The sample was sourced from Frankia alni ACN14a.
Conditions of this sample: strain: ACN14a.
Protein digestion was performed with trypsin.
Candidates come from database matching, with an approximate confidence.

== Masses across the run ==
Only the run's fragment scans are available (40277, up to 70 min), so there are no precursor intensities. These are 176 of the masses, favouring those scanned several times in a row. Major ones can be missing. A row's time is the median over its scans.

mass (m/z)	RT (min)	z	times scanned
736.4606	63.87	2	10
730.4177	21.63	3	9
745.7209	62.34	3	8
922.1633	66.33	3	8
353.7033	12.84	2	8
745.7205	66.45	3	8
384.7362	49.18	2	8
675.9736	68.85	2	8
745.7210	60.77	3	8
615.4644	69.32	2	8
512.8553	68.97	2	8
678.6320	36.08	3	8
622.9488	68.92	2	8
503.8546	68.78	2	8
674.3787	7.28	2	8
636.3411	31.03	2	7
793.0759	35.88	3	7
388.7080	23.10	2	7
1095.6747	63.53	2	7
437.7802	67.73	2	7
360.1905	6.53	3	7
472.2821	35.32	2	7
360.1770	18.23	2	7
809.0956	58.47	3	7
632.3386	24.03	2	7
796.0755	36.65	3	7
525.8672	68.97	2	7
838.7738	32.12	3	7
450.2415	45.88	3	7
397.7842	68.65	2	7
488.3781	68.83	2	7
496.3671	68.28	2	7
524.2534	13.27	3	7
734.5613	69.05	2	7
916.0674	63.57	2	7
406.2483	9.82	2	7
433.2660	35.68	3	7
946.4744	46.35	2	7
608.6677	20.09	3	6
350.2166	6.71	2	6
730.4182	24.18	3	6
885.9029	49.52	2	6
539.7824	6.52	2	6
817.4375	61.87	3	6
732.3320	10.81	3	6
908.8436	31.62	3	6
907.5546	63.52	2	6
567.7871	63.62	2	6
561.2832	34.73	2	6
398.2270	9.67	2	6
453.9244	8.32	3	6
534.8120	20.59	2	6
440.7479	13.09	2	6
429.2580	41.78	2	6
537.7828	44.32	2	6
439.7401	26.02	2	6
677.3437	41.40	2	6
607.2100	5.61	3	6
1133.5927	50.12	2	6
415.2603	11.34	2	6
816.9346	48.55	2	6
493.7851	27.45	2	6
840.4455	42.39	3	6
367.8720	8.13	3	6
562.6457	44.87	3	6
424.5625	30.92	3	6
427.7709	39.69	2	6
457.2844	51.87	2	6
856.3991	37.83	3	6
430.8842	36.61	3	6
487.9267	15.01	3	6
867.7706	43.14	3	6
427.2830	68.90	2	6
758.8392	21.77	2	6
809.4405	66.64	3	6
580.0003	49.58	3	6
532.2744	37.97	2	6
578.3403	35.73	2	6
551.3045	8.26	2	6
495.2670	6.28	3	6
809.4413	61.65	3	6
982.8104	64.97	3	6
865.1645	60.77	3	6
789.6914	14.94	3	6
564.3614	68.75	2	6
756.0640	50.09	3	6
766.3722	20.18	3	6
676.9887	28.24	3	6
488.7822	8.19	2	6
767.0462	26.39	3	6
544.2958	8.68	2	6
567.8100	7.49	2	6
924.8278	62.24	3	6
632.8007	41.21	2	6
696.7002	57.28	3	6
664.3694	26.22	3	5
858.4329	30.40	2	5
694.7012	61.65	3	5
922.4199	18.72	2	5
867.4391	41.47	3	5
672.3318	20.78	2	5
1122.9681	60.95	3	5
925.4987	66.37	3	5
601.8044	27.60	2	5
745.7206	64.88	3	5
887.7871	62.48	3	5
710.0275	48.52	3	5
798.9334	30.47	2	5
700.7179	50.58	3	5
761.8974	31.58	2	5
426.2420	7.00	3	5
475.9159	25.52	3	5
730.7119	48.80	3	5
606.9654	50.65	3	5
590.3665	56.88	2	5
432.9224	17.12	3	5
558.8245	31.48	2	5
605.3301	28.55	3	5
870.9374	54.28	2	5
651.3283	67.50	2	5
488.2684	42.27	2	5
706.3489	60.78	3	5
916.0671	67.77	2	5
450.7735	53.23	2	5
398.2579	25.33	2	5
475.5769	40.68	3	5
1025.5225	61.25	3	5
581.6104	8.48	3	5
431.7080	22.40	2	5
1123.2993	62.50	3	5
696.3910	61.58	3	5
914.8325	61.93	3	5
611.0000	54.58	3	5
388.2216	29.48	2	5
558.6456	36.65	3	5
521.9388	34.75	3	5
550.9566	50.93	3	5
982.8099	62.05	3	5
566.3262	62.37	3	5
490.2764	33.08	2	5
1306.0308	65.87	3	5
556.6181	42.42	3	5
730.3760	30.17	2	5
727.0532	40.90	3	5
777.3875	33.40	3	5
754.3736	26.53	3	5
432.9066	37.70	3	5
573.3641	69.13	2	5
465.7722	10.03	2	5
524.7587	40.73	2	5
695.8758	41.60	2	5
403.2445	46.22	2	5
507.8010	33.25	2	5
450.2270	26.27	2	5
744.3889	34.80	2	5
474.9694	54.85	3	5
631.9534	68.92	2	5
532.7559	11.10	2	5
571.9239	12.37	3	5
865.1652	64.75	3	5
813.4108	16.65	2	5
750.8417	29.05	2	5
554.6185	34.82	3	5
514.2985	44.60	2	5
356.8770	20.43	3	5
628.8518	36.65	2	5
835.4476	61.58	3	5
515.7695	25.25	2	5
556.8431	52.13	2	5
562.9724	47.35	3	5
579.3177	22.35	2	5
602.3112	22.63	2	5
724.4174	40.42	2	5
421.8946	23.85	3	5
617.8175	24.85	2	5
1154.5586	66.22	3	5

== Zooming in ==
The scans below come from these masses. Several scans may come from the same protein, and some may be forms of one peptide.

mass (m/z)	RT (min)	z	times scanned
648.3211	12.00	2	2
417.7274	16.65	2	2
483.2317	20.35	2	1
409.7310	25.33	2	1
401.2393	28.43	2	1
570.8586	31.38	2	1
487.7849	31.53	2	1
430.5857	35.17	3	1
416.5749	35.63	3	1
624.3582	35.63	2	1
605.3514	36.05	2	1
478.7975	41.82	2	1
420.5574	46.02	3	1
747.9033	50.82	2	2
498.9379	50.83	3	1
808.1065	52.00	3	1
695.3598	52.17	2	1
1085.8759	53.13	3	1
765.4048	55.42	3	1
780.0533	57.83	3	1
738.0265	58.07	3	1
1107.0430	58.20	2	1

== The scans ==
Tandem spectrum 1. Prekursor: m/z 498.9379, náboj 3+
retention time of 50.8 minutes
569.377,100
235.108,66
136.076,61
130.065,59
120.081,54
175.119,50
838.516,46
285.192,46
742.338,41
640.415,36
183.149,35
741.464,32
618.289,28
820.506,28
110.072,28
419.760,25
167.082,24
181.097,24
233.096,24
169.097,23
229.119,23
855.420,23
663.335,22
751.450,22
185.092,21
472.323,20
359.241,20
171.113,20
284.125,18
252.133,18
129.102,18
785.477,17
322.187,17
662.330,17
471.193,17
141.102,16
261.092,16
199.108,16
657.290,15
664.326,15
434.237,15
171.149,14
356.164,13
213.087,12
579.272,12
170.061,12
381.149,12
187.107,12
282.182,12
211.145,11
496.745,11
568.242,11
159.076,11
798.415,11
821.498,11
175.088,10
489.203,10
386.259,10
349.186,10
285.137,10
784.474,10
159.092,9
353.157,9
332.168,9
Possible peptides: {"EMIDPAPTAPLAIR": "99%"}
Source protein: ATP synthase subunit a (atpB, Q0RDA8)
Fragment matches: 175.119 y1; 233.096 a2; 261.092 b2; 282.182 internal-APL; 284.125 internal-DPA; 285.192 y5^2; 356.164 b3-H2O; 359.241 y3; 419.760 y8^2; 471.193 b4-H2O; 472.323 y4; 489.203 b4; 568.242 b5-H2O; 569.377 y5; 640.415 y6; 657.290 b6; 741.464 y7; 820.506 y8-H2O; 821.498 y8-NH3; 838.516 y8

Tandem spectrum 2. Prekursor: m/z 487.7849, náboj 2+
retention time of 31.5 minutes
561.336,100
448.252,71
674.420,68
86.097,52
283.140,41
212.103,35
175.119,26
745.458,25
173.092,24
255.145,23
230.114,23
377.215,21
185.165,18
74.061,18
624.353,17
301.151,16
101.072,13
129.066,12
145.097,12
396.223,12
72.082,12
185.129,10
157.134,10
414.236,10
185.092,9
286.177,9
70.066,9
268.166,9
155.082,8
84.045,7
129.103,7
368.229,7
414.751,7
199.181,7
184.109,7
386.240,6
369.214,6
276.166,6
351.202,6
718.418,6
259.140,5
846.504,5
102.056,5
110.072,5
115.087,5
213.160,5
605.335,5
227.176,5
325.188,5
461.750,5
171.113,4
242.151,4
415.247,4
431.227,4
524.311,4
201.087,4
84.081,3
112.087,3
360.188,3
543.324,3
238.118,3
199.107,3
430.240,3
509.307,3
Possible peptides: {"GATALLATTR": "99%"}
Source protein: Regulatory protein (FRAAL1298, Q0RR63)
Fragment matches: 74.061 Imm-T; 86.097 Imm-L/I; 101.072 a2; 112.087 Imm-R-NH3; 129.066 b2; 145.097 internal-AT-CO; 155.082 internal-AT-H2O; 157.134 internal-AL-CO; 173.092 internal-AT; 175.119 y1; 185.129 internal-AL; 199.181 internal-LL-CO; 212.103 b3-H2O; 227.176 internal-LL; 230.114 b3; 259.140 y2-NH3; 268.166 internal-TAL-H2O; 276.166 y2; 283.140 b4-H2O; 286.177 internal-TAL; 301.151 b4; 360.188 y3-NH3; 377.215 y3; 386.240 a5; 396.223 b5-H2O; 414.236 b5; 414.751 y8-H2O^2; 415.247 y8-NH3^2; 430.240 y4-H2O; 431.227 y4-NH3; 448.252 y4; 509.307 b6-H2O; 543.324 y5-H2O; 561.336 y5; 674.420 y6; 745.458 y7; 846.504 y8

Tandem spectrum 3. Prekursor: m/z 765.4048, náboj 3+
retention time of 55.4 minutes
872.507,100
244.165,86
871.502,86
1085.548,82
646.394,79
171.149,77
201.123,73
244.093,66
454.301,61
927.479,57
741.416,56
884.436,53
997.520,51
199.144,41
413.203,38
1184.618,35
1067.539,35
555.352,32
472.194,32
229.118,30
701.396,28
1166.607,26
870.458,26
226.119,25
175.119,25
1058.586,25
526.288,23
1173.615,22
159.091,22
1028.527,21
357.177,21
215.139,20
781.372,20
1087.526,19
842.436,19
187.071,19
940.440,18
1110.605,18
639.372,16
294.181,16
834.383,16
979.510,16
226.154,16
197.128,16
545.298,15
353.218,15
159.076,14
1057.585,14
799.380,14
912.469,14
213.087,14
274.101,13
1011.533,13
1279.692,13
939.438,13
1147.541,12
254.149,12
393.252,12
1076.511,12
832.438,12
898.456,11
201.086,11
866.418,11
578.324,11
Possible peptides: {"VVGDTPVTDIIVGTGEGETPLPK": "90%"}
Source protein: Integral membrane protein (FRAAL5159, Q0RFE6)
Fragment matches: 159.076 internal-GT; 171.149 a2; 187.071 internal-GE; 197.128 internal-PV; 199.144 b2; 201.123 internal-VT; 226.154 y2-H2O; 229.118 internal-DI; 244.093 internal-GEG; 244.165 y2; 274.101 internal-GDT; 413.203 internal-DTPV; 454.301 y4; 526.288 internal-PVTDI; 555.352 y5; 639.372 internal-PVTDII; 741.416 y7; 866.418 b9-H2O; 870.458 y8; 884.436 b9; 927.479 y9; 979.510 b10-H2O; 997.520 b10; 1028.527 y10; 1067.539 y11-H2O; 1085.548 y11; 1110.605 b11; 1166.607 y12-H2O; 1184.618 y12; 1279.692 y13-H2O
Probable co-eluting peptide: MPSAVGYQPTLADEMGVLQER, 3+, precursor 764.70. Ions: 175.119 y1; 701.396 y6; 832.438 y7; 834.383 b8; 1076.511 y9; 1147.541 y10

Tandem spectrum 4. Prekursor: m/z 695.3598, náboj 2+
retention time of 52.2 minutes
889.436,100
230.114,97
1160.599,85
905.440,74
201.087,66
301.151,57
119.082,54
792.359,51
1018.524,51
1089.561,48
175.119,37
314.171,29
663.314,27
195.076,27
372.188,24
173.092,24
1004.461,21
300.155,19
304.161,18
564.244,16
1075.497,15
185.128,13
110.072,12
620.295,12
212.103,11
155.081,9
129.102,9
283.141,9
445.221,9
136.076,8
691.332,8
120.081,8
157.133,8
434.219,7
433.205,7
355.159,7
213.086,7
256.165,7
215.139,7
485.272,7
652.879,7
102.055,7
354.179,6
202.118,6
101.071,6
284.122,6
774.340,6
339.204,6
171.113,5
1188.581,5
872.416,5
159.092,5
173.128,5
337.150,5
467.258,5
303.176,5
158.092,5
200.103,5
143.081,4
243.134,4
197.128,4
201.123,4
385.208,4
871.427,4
Possible peptides: {"TQAALLEVMEER": "90%"}
Source protein: Regulatory protein (FRAAL1298, Q0RR63)
Fragment matches: 101.071 Imm-Q; 102.055 Imm-E; 143.081 internal-AA; 157.133 internal-AL-CO; 158.092 y1-NH3; 175.119 y1; 185.128 internal-AL; 200.103 internal-QA; 202.118 a2; 212.103 b2-H2O; 213.086 b2-NH3; 215.139 internal-LE-CO; 230.114 b2; 243.134 internal-LE; 256.165 internal-AAL; 283.141 b3-H2O; 284.122 b3-NH3; 301.151 b3; 304.161 y2; 354.179 b4-H2O; 355.159 b4-NH3; 372.188 b4; 433.205 y3; 467.258 b5-H2O; 485.272 b5; 564.244 y4; 663.314 y5; 774.340 y6-H2O; 792.359 y6; 905.440 y7; 1018.524 y8; 1089.561 y9; 1160.599 y10
Probable co-eluting peptide: AELADPTAWMQR, 2+, precursor 694.83. Ions: 201.087 b2; 303.176 y2; 314.171 b3; 385.208 b4; 434.219 y3; 620.295 y4; 691.332 y5; 889.436 y7; 1004.461 y8; 1075.497 y9; 1188.581 y10

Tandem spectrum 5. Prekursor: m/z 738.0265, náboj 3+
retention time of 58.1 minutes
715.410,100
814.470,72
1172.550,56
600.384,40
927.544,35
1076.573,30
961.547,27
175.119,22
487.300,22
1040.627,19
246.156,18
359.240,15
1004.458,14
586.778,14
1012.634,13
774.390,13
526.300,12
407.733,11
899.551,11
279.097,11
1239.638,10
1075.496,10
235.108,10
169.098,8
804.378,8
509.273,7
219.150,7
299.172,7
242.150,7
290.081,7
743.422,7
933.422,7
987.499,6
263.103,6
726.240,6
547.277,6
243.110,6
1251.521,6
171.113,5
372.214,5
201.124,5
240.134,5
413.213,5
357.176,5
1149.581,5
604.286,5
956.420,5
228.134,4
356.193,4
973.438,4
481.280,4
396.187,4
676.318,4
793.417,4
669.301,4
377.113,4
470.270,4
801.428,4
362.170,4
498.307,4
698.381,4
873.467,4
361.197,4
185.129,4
Possible peptides: {"GIQNLC(cam)ESAYDFVDLQIAR": "99%"}
Source protein: ATP synthase subunit a (atpB, Q0RDA8)
Fragment matches: 171.113 b2; 175.119 y1; 185.129 internal-IA; 228.134 internal-NL; 235.108 internal-AY; 242.150 internal-IQ; 243.110 internal-QN; 246.156 y2; 263.103 internal-DF; 279.097 internal-YD; 290.081 internal-C(cam)E; 299.172 b3; 356.193 internal-IQN; 357.176 internal-DLQ; 359.240 y3; 362.170 internal-DFV; 377.113 internal-C(cam)ES; 396.187 b4-NH3; 413.213 b4; 470.270 y4-NH3; 481.280 y8^2; 487.300 y4; 498.307 a5; 509.273 b5-NH3; 526.300 b5; 600.384 y5; 669.301 b6-NH3; 698.381 y6-NH3; 715.410 y6; 956.420 b9-NH3; 961.547 y8; 973.438 b9; 1076.573 y9; 1239.638 y10; 1251.521 b11
Probable co-eluting peptide: RPFGTLAALLPAAEQEWWR, 3+, precursor 738.06. Ions: 361.197 y2; 547.277 y3; 676.318 y4; 743.422 b7; 804.378 y5; 927.544 b9; 933.422 y6; 1004.458 y7; 1040.627 b10; 1075.496 y8; 1172.550 y9

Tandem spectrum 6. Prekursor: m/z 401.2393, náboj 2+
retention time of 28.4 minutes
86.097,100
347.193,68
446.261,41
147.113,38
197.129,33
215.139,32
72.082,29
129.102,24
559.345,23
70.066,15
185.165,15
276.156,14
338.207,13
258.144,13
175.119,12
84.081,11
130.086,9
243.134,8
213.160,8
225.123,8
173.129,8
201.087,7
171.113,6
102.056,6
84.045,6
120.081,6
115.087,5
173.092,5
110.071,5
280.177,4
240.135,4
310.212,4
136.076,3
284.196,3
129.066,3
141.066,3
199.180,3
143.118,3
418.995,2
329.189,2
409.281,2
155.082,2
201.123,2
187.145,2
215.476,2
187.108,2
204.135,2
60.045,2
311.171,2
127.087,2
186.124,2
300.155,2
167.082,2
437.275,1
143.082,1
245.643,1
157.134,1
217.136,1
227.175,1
Possible peptides: {"ELLVAEK": "99%"}
Source protein: Integral membrane protein (FRAAL5159, Q0RFE6)
Fragment matches: 72.082 Imm-V; 84.045 Imm-E-H2O; 84.081 Imm-K-NH3; 86.097 Imm-L/I; 102.056 a1; 129.102 y1-H2O; 130.086 y1-NH3; 143.118 internal-VA-CO; 147.113 y1; 171.113 internal-VA; 173.092 internal-AE-CO; 185.165 internal-LV-CO; 199.180 internal-LL-CO; 201.087 internal-AE; 213.160 internal-LV; 215.139 a2; 225.123 b2-H2O; 227.175 internal-LL; 243.134 b2; 258.144 y2-H2O; 276.156 y2; 280.177 y5^2; 284.196 internal-LVA; 300.155 internal-VAE; 338.207 b3-H2O; 347.193 y3; 437.275 b4-H2O; 446.261 y4; 559.345 y5

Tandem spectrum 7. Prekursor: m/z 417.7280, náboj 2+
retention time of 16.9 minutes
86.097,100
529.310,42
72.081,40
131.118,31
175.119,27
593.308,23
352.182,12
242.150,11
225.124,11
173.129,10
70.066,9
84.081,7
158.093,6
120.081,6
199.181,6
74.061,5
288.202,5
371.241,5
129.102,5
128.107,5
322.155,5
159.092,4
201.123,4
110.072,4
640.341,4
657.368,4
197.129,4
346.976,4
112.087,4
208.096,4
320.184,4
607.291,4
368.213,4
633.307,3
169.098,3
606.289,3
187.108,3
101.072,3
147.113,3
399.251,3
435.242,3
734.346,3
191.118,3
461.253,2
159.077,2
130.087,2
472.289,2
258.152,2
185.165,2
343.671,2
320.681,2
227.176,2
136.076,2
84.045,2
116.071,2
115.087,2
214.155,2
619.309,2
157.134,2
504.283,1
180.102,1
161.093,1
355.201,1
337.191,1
Possible peptides: {"LQGTLM(ox)R": "98%"}
Source protein: Integral membrane protein (FRAAL5159, Q0RFE6)
Fragment matches: 74.061 Imm-T; 84.045 Imm-Q-NH3; 86.097 Imm-L/I; 101.072 Imm-Q; 112.087 Imm-R-NH3; 158.093 y1-NH3; 159.077 internal-GT; 175.119 y1; 214.155 a2; 225.124 b2-NH3; 242.150 b2; 322.155 y2; 352.182 y6-H2O^2; 371.241 y3-CH4SO; 435.242 y3; 472.289 y4-CH4SO; 529.310 y5-CH4SO; 593.308 y5; 657.368 y6-CH4SO

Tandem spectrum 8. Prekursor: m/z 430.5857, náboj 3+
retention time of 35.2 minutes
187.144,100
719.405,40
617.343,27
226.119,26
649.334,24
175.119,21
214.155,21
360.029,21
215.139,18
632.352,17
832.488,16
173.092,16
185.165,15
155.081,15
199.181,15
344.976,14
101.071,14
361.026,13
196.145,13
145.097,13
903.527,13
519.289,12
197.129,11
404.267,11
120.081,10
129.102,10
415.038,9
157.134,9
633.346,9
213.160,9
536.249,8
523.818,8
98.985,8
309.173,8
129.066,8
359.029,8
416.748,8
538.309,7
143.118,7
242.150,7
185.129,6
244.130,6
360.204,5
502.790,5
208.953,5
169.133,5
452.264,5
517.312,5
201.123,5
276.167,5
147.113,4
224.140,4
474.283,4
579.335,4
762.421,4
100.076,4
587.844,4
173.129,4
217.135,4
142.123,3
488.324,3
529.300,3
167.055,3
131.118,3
Possible peptides: {"TLATALSLDTKR": "99%"}
Source protein: Regulatory protein (FRAAL1298, Q0RR63)
Fragment matches: 175.119 y1; 187.144 a2; 197.129 b2-H2O; 215.139 b2; 226.119 internal-ATA-H2O; 244.130 internal-ATA; 360.204 y6^2; 416.748 y7^2; 452.264 y8^2; 502.790 y9^2; 519.289 y4; 529.300 y10-H2O^2; 538.309 y10^2; 719.405 y6; 832.488 y7; 903.527 y8

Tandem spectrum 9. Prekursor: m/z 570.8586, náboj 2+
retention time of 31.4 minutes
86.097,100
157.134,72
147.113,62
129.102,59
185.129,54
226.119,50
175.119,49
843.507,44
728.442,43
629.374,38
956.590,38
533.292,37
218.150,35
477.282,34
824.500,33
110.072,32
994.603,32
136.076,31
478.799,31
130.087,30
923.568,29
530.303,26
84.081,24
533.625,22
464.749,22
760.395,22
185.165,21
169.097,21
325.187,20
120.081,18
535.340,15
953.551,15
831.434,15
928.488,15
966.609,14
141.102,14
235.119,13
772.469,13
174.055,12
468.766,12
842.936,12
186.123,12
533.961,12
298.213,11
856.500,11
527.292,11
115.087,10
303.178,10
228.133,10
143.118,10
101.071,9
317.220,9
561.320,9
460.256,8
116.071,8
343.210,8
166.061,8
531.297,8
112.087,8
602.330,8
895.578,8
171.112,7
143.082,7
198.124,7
Possible peptides: {"ALIALRGEVAK": "99%"}
Source protein: Regulatory protein (FRAAL1298, Q0RR63)
Fragment matches: 84.081 Imm-K-NH3; 86.097 Imm-L/I; 112.087 Imm-R-NH3; 129.102 y1-H2O; 130.087 y1-NH3; 143.118 internal-VA-CO; 147.113 y1; 157.134 a2; 171.112 internal-VA; 185.129 b2; 218.150 y2; 298.213 b3; 317.220 y3; 478.799 y9^2; 535.340 y10^2; 772.469 y7; 824.500 b8; 843.507 y8; 895.578 a9; 923.568 b9; 956.590 y9; 966.609 a10; 994.603 b10
Probable co-eluting peptide: IVPAGTALDGAR, 2+, precursor 570.82. Ions: 175.119 y1; 303.178 y3; 602.330 y6; 760.395 y8; 831.434 y9; 928.488 y10

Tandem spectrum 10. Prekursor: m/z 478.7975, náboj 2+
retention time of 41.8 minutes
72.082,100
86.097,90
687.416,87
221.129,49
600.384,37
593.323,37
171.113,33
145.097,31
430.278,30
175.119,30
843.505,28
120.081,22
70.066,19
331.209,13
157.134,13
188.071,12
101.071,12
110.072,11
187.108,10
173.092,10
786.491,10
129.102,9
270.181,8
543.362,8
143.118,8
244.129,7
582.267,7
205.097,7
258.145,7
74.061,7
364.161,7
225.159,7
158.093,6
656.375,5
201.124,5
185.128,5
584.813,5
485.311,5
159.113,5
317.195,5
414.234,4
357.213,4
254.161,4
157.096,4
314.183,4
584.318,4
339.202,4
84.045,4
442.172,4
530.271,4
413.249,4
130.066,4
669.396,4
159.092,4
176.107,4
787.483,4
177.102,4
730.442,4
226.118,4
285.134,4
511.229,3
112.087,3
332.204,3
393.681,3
Possible peptides: {"LGVSGIVGVR": "99%"}
Source protein: Phosphoribosylformylglycinamidine synthase subunit PurS (purS, Q0RB27)
Fragment matches: 72.082 Imm-V; 86.097 Imm-L/I; 112.087 Imm-R-NH3; 129.102 internal-GV-CO; 143.118 a2; 157.096 internal-GV; 158.093 y1-NH3; 159.113 internal-VS-CO; 171.113 b2; 175.119 y1; 187.108 internal-VS; 226.118 internal-GVS-H2O; 244.129 internal-GVS; 258.145 internal-SGI; 270.181 b3; 314.183 y3-NH3; 331.209 y3; 339.202 b4-H2O; 357.213 b4; 413.249 y4-NH3; 414.234 b5; 430.278 y4; 543.362 y5; 600.384 y6; 687.416 y7; 786.491 y8; 843.505 y9

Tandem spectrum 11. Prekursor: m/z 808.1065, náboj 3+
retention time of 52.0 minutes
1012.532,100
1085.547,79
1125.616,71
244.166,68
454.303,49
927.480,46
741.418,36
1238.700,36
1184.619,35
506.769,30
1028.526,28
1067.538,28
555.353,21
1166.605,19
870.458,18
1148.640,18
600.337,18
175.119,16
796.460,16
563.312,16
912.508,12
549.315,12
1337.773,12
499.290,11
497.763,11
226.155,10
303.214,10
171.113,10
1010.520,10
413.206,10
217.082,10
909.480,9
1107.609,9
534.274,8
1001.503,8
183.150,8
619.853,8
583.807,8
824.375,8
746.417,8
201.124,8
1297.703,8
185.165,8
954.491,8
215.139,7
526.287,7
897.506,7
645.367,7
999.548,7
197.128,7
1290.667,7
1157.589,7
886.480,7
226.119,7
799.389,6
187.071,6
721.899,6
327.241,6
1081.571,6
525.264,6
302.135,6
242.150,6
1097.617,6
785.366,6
Relative to scan 3, the neutral mass is about 128.11 Da heavier. The peaks in common include that scan's y4, y5, y7, y8, y9, y10, y11 and y12. Moved by the same mass: scan 3's b2 to 327.241 (b3 here), b9 to 1012.532 (b10 here), b10 to 1125.616 (b11 here), b11 to 1238.700 (b12 here).
Possible peptides: {"KVVGDTPVTDIIVGTGEGETPLPK": "99%"}
Source protein: Integral membrane protein (FRAAL5159, Q0RFE6)
Fragment matches: 187.071 internal-GE; 197.128 internal-PV; 201.124 internal-VT; 217.082 internal-DT; 226.155 y2-H2O; 244.166 y2; 327.241 b3; 413.206 internal-DTPV; 454.303 y4; 497.763 b10-H2O^2; 499.290 b5; 506.769 b10^2; 526.287 internal-PVTDI; 534.274 y11-H2O^2; 555.353 y5; 563.312 b11^2; 583.807 y12-H2O^2; 600.337 b6; 619.853 b12^2; 741.418 y7; 796.460 b8; 870.458 y8; 897.506 b9; 927.480 y9; 1010.520 y10-H2O; 1012.532 b10; 1028.526 y10; 1067.538 y11-H2O; 1081.571 b22-NH3^2; 1085.547 y11; 1097.617 a11; 1107.609 b11-H2O; 1125.616 b11; 1166.605 y12-H2O; 1184.619 y12; 1238.700 b12; 1297.703 y13; 1337.773 b13

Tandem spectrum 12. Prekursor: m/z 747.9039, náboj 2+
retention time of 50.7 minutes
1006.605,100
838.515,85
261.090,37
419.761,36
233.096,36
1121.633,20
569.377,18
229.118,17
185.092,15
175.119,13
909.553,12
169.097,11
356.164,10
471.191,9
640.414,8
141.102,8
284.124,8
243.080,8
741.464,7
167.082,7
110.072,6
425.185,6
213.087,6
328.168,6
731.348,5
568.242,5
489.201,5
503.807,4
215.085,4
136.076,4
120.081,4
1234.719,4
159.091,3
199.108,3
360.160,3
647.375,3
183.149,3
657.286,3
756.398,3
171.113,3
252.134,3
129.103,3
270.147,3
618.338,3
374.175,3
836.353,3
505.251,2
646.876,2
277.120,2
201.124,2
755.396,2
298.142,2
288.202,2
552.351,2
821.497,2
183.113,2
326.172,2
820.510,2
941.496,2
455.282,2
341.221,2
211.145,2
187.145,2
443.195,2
The same neutral mass as scan 1, in a different charge state and at about the same time. The peaks in common include scan 1's b4, b6, y1, y5, y6, y7, y8 and y8^2.
Possible peptides: {"EMIDPAPTAPLAIR": "99%"}
Source protein: ATP synthase subunit a (atpB, Q0RDA8)
Fragment matches: 141.102 internal-PA-CO; 169.097 internal-PA; 171.113 internal-PT-CO; 175.119 y1; 183.149 internal-PL-CO; 185.092 internal-DP-CO; 199.108 internal-PT; 201.124 internal-ID-CO; 211.145 internal-PL; 213.087 internal-DP; 229.118 internal-ID; 233.096 a2; 243.080 b2-H2O; 252.134 internal-APT-H2O; 261.090 b2; 270.147 internal-APT; 284.124 internal-DPA; 288.202 y2; 326.172 internal-IDP; 356.164 b3-H2O; 360.160 internal-MID; 374.175 b3; 419.761 y8^2; 455.282 y9^2; 471.191 b4-H2O; 489.201 b4; 503.807 y10^2; 552.351 y5-NH3; 568.242 b5-H2O; 569.377 y5; 640.414 y6; 657.286 b6; 741.464 y7; 820.510 y8-H2O; 838.515 y8; 909.553 y9; 1006.605 y10; 1121.633 y11; 1234.719 y12

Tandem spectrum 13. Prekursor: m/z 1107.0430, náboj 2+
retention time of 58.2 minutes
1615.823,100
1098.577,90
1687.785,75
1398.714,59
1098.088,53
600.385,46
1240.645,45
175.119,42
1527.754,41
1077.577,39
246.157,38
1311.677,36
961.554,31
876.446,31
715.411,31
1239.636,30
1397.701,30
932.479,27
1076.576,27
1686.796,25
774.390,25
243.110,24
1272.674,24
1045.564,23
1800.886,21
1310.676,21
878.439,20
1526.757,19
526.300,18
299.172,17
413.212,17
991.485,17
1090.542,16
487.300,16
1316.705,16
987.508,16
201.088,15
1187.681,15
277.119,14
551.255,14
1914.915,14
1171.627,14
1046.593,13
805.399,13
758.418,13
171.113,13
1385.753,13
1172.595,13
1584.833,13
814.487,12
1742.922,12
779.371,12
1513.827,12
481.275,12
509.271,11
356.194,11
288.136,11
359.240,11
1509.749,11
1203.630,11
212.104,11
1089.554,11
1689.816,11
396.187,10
Possible peptides: {"GIQNLC(cam)ESAYDFVDLQIAR via the M+1 peak": "99%"}
Source protein: ATP synthase subunit a (atpB, Q0RDA8)
Fragment matches: 171.113 b2; 175.119 y1; 246.157 y2; 299.172 b3; 356.194 internal-IQN; 359.240 y3; 396.187 b4-NH3; 413.212 b4; 487.300 y4; 509.271 b5-NH3; 526.300 b5; 600.385 y5; 715.411 y6; 814.487 y7; 961.554 y8; 1076.576 y9; 1077.577 y9+i; 1239.636 y10; 1240.645 y10+i; 1310.676 y11; 1311.677 y11+i; 1397.701 y12; 1398.714 y12+i; 1526.757 y13; 1527.754 y13+i; 1686.796 y14; 1687.785 y14+i

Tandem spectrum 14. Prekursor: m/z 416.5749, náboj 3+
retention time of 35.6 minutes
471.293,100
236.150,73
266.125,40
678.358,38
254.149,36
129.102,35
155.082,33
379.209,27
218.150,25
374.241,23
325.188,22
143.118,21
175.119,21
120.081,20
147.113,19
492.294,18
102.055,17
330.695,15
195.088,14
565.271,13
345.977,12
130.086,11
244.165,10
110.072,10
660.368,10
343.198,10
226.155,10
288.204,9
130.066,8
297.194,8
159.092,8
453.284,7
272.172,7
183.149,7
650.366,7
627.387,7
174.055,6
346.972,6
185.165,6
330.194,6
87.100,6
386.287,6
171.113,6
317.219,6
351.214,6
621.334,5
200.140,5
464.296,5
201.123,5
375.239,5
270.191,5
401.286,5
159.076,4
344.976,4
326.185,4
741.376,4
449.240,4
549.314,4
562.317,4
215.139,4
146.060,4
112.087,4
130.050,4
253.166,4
Possible peptides: {"GHALLEGVPGVAK": "99%"}
Source protein: Regulatory protein (FRAAL1298, Q0RR63)
Fragment matches: 102.055 Imm-E; 110.072 Imm-H; 129.102 y1-H2O; 130.086 y1-NH3; 143.118 internal-VA-CO; 147.113 y1; 155.082 internal-PG; 171.113 internal-VA; 195.088 b2; 200.140 y2-H2O; 201.123 y2-NH3; 218.150 y2; 236.150 y5^2; 254.149 internal-GVP; 266.125 b3; 317.219 y3; 325.188 internal-PGVA; 351.214 a4; 374.241 y4; 379.209 b4; 464.296 a5; 471.293 y5; 492.294 b5; 621.334 b6; 627.387 y7; 650.366 a7; 678.358 b7

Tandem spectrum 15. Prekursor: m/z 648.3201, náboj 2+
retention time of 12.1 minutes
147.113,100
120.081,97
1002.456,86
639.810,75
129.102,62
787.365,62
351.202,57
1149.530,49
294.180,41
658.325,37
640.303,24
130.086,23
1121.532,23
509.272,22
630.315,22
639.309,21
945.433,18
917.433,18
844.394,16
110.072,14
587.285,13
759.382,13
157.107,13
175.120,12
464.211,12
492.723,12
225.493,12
Possible peptides: {"RGSASGAAEGTGFK": "99%"}
Source protein: Integral membrane protein (FRAAL5159, Q0RFE6)
Fragment matches: 120.081 Imm-F; 129.102 y1-H2O; 130.086 y1-NH3; 147.113 y1; 294.180 y2; 351.202 y3; 464.211 b11-H2O^2; 492.723 b12-H2O^2; 509.272 y5; 587.285 b7; 639.309 p-H2O^2; 639.810 p-NH3^2; 658.325 b8; 787.365 b9; 844.394 b10; 945.433 b11; 1002.456 b12; 1121.532 y13-H2O; 1149.530 b13

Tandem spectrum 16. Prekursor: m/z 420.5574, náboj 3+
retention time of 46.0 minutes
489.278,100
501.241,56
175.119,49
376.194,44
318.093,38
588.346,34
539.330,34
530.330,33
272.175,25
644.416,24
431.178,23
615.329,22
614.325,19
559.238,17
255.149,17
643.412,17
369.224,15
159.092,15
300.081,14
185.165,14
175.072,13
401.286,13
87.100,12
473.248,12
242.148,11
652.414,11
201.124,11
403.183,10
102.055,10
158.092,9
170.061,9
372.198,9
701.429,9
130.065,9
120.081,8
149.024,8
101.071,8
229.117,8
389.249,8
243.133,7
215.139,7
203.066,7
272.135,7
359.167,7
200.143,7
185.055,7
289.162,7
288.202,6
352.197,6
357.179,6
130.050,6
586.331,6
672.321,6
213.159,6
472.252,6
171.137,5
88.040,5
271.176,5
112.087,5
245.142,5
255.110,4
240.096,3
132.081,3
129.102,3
Possible peptides: {"DSDLQIVISNR": "99%"}
Source protein: OAA-family lectin sugar binding domain-containing protein (FRAAL1395, Q0RQW9)
Fragment matches: 88.040 a1; 101.071 Imm-Q; 112.087 Imm-R-NH3; 158.092 y1-NH3; 175.072 a2; 175.119 y1; 185.055 b2-H2O; 185.165 internal-IV-CO; 201.124 internal-IS; 203.066 b2; 213.159 internal-IV; 229.117 internal-DL; 242.148 internal-LQ; 245.142 y4^2; 272.135 y2-NH3; 289.162 y2; 300.081 b3-H2O; 318.093 b3; 357.179 internal-DLQ; 359.167 y3-NH3; 376.194 y3; 403.183 a4; 431.178 b4; 472.252 y4-NH3; 489.278 y4; 559.238 b5; 588.346 y5; 672.321 b6; 701.429 y6
Probable co-eluting peptide: RTNELIELLR, 3+, precursor 419.58. Ions: 288.202 y2; 372.198 b3; 401.286 y3; 501.241 b4; 530.330 y4; 614.325 b5; 643.412 y5

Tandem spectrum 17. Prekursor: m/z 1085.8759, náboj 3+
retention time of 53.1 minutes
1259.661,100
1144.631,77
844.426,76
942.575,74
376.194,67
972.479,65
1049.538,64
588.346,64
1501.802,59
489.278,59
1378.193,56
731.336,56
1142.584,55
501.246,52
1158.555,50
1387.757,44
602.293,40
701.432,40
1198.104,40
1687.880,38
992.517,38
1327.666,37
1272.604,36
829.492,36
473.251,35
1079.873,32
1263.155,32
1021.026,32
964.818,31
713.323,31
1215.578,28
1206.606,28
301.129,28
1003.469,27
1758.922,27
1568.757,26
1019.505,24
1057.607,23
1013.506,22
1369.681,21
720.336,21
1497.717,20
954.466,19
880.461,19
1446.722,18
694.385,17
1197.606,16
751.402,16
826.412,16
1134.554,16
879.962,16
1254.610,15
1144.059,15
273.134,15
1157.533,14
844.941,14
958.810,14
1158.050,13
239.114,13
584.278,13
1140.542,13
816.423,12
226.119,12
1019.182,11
Relative to scan 16, this peptide measures about 1995.96 Da heavier. Recurring here: that scan's y3, y4, y5 and y6.
Possible peptides: {"SLYHTEIQWGGPGAAWNKDSDLQIVISNR": "99%"}
Source protein: OAA-family lectin sugar binding domain-containing protein (FRAAL1395, Q0RQW9)
Fragment matches: 226.119 internal-PGA; 239.114 internal-HT; 273.134 internal-YH-CO; 301.129 internal-YH; 376.194 y3; 473.251 a4; 489.278 y4; 501.246 b4; 584.278 b5-H2O; 588.346 y5; 602.293 b5; 694.385 y12^2; 701.432 y6; 713.323 b6-H2O; 731.336 b6; 751.402 y13^2; 816.423 a7; 826.412 b7-H2O; 829.492 y7; 844.426 b7; 879.962 y15^2; 880.461 y15^2+i; 942.575 y8; 954.466 b8-H2O; 964.818 y26^3; 972.479 b8; 992.517 y18^2; 1021.026 y19^2; 1049.538 y20^2; 1057.607 y9; 1079.873 p-H2O^3; 1140.542 b9-H2O; 1142.584 y21^2; 1144.631 y10; 1157.533 b21^2; 1158.555 b9; 1197.606 y22-H2O^2; 1198.104 y22-NH3^2; 1206.606 y22^2; 1215.578 b10; 1259.661 y11; 1263.155 y23^2; 1272.604 b11; 1327.666 y24^2; 1369.681 y25-NH3^2; 1378.193 y25^2; 1387.757 y12; 1446.722 y26^2; 1497.717 b14; 1501.802 y13; 1568.757 b15; 1687.880 y14; 1758.922 y15

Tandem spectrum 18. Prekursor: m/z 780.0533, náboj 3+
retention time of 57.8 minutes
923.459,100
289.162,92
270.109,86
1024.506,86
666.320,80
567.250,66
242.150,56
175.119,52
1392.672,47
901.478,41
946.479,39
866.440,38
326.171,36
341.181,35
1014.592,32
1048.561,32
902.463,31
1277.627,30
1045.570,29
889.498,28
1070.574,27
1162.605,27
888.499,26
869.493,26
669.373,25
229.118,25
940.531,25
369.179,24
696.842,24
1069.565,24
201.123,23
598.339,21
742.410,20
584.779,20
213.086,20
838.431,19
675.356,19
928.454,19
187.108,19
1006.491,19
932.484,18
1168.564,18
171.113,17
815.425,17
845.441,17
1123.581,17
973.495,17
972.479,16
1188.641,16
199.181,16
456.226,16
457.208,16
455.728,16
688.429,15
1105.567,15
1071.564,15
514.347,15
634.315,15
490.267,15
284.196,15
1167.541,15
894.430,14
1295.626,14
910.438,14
Possible peptides: {"LQFTPDLMPGDVTGSLVYDNR": "99%"}
Source protein: Regulatory protein (FRAAL1298, Q0RR63)
Fragment matches: 175.119 y1; 201.123 internal-VT; 213.086 internal-PD; 229.118 internal-DL; 242.150 b2; 270.109 internal-PGD; 289.162 y2; 326.171 internal-PDL; 369.179 internal-PGDV; 490.267 b4; 567.250 y4; 666.320 y5; 696.842 y13^2; 815.425 b7; 866.440 y7; 923.459 y8; 928.454 b8-H2O; 946.479 b8; 1006.491 y9-H2O; 1024.506 y9; 1105.567 y10-H2O; 1123.581 y10; 1277.627 y12-H2O; 1295.626 y12; 1392.672 y13

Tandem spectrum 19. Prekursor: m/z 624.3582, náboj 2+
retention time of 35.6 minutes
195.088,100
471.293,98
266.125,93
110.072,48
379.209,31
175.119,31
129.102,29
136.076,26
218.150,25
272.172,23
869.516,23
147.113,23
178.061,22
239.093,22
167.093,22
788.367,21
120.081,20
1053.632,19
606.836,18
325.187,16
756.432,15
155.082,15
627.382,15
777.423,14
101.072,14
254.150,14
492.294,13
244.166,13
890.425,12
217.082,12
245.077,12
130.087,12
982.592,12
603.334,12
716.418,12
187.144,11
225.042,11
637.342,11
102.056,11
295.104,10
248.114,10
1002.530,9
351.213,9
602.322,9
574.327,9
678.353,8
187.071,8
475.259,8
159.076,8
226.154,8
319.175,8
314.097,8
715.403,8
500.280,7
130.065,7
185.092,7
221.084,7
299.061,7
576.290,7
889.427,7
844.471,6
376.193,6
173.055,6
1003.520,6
The same neutral mass as scan 14, in a different charge state and at about the same time. The peaks in common include that scan's b3, b4, b5, b7, y1, y2, y5 and y7.
Possible peptides: {"GHALLEGVPGVAK": "99%"}
Source protein: Regulatory protein (FRAAL1298, Q0RR63)
Fragment matches: 102.056 Imm-E; 110.072 Imm-H; 129.102 y1-H2O; 130.087 y1-NH3; 147.113 y1; 155.082 internal-PG; 159.076 internal-EG-CO; 167.093 a2; 187.071 internal-EG; 195.088 b2; 218.150 y2; 248.114 b3-H2O; 254.150 internal-GVP; 266.125 b3; 325.187 internal-PGVA; 351.213 a4; 379.209 b4; 471.293 y5; 492.294 b5; 627.382 y7; 678.353 b7; 756.432 y8; 777.423 b8; 869.516 y9; 982.592 y10; 1053.632 y11

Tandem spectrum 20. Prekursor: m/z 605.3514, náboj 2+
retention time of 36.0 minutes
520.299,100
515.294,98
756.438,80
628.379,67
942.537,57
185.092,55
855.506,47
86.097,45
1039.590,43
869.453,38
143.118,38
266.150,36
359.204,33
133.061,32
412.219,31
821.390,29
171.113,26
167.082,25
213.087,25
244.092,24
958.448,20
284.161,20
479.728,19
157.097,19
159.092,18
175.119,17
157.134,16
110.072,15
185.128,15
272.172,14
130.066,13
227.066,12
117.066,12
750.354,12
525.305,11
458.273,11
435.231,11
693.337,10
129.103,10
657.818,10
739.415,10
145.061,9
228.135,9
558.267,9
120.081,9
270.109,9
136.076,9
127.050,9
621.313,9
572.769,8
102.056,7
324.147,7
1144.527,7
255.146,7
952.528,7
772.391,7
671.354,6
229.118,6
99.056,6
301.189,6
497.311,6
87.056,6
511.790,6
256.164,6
Possible peptides: {"VAPSVQLGVSPR": "99%"}
Source protein: Regulatory protein (FRAAL1298, Q0RR63)
Fragment matches: 86.097 Imm-L/I; 129.103 internal-GV-CO; 143.118 a2; 157.097 internal-GV; 167.082 internal-PS-H2O; 171.113 b2; 175.119 y1; 185.092 internal-PS; 228.135 internal-VQ; 255.146 y2-NH3; 266.150 internal-PSV-H2O; 272.172 y2; 284.161 internal-PSV; 359.204 y3; 412.219 internal-PSVQ; 458.273 y4; 511.790 y10-NH3^2; 515.294 y5; 520.299 y10^2; 525.305 internal-PSVQL; 628.379 y6; 739.415 y7-NH3; 756.438 y7; 855.506 y8; 942.537 y9; 1039.590 y10
Probable co-eluting peptide: GSGNDAGIWHAEFQNGR, 3+, precursor 605.94. Ions: 145.061 b2; 621.313 y5; 750.354 y6; 821.390 y7; 958.448 y8; 1144.527 y9

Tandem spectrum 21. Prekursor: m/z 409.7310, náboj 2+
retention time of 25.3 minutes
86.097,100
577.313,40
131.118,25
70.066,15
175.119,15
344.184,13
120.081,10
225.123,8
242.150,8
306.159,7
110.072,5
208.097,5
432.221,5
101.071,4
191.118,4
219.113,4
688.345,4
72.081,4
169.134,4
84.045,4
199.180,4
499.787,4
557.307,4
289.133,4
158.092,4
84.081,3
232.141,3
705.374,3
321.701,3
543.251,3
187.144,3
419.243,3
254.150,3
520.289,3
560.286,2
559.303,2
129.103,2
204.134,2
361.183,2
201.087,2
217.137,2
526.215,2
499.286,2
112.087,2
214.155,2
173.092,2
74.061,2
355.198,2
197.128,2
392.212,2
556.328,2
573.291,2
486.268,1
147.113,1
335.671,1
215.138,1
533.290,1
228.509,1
Compared with scan 7, the neutral mass is about 15.99 Da lighter. The peaks in common include scan 7's b2 and y1. Shifted by that mass: that scan's y2 to 306.159, y3 to 419.243, y5 to 577.313.
Possible peptides: {"LQGTLMR": "99%"}
Source protein: Integral membrane protein (FRAAL5159, Q0RFE6)
Fragment matches: 74.061 Imm-T; 84.045 Imm-Q-NH3; 86.097 Imm-L/I; 101.071 Imm-Q; 112.087 Imm-R-NH3; 158.092 y1-NH3; 175.119 y1; 214.155 a2; 225.123 b2-NH3; 242.150 b2; 289.133 y2-NH3; 306.159 y2; 344.184 y6-H2O^2; 419.243 y3; 520.289 y4; 559.303 y5-H2O; 560.286 y5-NH3; 577.313 y5; 688.345 y6-NH3; 705.374 y6
Probable co-eluting peptide: TLRDALQAEGR, 3+, precursor 410.56. Ions: 215.138 b2; 232.141 y2; 361.183 y3; 432.221 y4; 486.268 b4; 557.307 b5

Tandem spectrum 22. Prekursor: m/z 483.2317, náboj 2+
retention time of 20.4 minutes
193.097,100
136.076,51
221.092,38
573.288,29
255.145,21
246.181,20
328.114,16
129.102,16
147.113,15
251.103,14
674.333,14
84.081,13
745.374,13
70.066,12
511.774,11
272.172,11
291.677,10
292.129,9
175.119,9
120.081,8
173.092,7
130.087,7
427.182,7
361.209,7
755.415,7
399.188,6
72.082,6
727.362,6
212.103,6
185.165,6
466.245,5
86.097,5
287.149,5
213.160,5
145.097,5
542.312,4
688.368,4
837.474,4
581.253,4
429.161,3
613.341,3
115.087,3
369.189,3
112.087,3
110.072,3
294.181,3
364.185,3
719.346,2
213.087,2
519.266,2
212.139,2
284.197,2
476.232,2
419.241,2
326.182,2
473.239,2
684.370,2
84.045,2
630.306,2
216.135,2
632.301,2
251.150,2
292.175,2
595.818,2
Possible peptides: {"GYATPDDVK": "99%"}
Source protein: Regulatory protein (FRAAL1298, Q0RR63)
Fragment matches: 70.066 Imm-P; 72.082 Imm-V; 84.081 Imm-K-NH3; 129.102 y1-H2O; 130.087 y1-NH3; 136.076 Imm-Y; 145.097 internal-AT-CO; 147.113 y1; 173.092 internal-AT; 193.097 a2; 213.087 internal-PD; 221.092 b2; 246.181 y2; 287.149 y5^2; 292.129 b3; 328.114 internal-PDD; 361.209 y3; 364.185 y7-H2O^2; 427.182 internal-PDDV; 429.161 internal-TPDD; 476.232 y4; 573.288 y5; 674.333 y6; 727.362 y7-H2O; 745.374 y7

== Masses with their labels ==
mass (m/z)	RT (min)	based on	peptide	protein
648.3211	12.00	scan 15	RGSASGAAEGTGFK	Integral membrane protein (Q0RFE6)
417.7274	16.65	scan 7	LQGTLM(ox)R	Integral membrane protein (Q0RFE6)
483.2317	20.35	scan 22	GYATPDDVK	Regulatory protein (Q0RR63)
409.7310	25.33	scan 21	LQGTLMR	Integral membrane protein (Q0RFE6)
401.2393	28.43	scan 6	ELLVAEK	Integral membrane protein (Q0RFE6)
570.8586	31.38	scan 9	ALIALRGEVAK	Regulatory protein (Q0RR63)
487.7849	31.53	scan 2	GATALLATTR	Regulatory protein (Q0RR63)
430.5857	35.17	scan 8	TLATALSLDTKR	Regulatory protein (Q0RR63)
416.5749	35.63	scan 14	GHALLEGVPGVAK	Regulatory protein (Q0RR63)
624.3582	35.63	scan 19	GHALLEGVPGVAK	Regulatory protein (Q0RR63)
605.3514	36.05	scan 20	VAPSVQLGVSPR	Regulatory protein (Q0RR63)
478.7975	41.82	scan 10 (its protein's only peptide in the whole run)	LGVSGIVGVR	purS (rests on one peptide)
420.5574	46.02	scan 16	DSDLQIVISNR	OAA-family lectin sugar binding domain-containing protein (Q0RQW9)
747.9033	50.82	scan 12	EMIDPAPTAPLAIR	atpB
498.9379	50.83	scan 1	EMIDPAPTAPLAIR	atpB
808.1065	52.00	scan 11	KVVGDTPVTDIIVGTGEGETPLPK	Integral membrane protein (Q0RFE6)
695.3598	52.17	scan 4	TQAALLEVMEER	Regulatory protein (Q0RR63)
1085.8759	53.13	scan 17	SLYHTEIQWGGPGAAWNKDSDLQIVISNR	OAA-family lectin sugar binding domain-containing protein (Q0RQW9)
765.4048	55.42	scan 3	VVGDTPVTDIIVGTGEGETPLPK	Integral membrane protein (Q0RFE6)
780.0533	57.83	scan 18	LQFTPDLMPGDVTGSLVYDNR	Regulatory protein (Q0RR63)
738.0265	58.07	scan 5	GIQNLC(cam)ESAYDFVDLQIAR	atpB
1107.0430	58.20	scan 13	GIQNLC(cam)ESAYDFVDLQIAR via the M+1 peak	atpB

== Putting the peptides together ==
- Scans 1, 5, 12 and 13: 2 peptides of ATP synthase subunit a (atpB, Q0RDA8). These scans cover residues 70-88 and 159-172 of its 289 residues.
- Scans 2, 4, 8, 9, 14, 18, 19, 20 and 22: 8 peptides of Regulatory protein (FRAAL1298, Q0RR63). These scans cover residues 20-30, 50-62, 68-100, 128-139, 252-273 and 282-290 of its 329 residues.
- Scans 3, 6, 7, 11, 15 and 21: 5 peptides of Integral membrane protein (FRAAL5159, Q0RFE6). These scans cover residues 73-86, 217-223 and 228-258 of its 301 residues.
- Scans 16 and 17: 2 peptides of OAA-family lectin sugar binding domain-containing protein (FRAAL1395, Q0RQW9). These scans cover residues 2-30 of its 86 residues.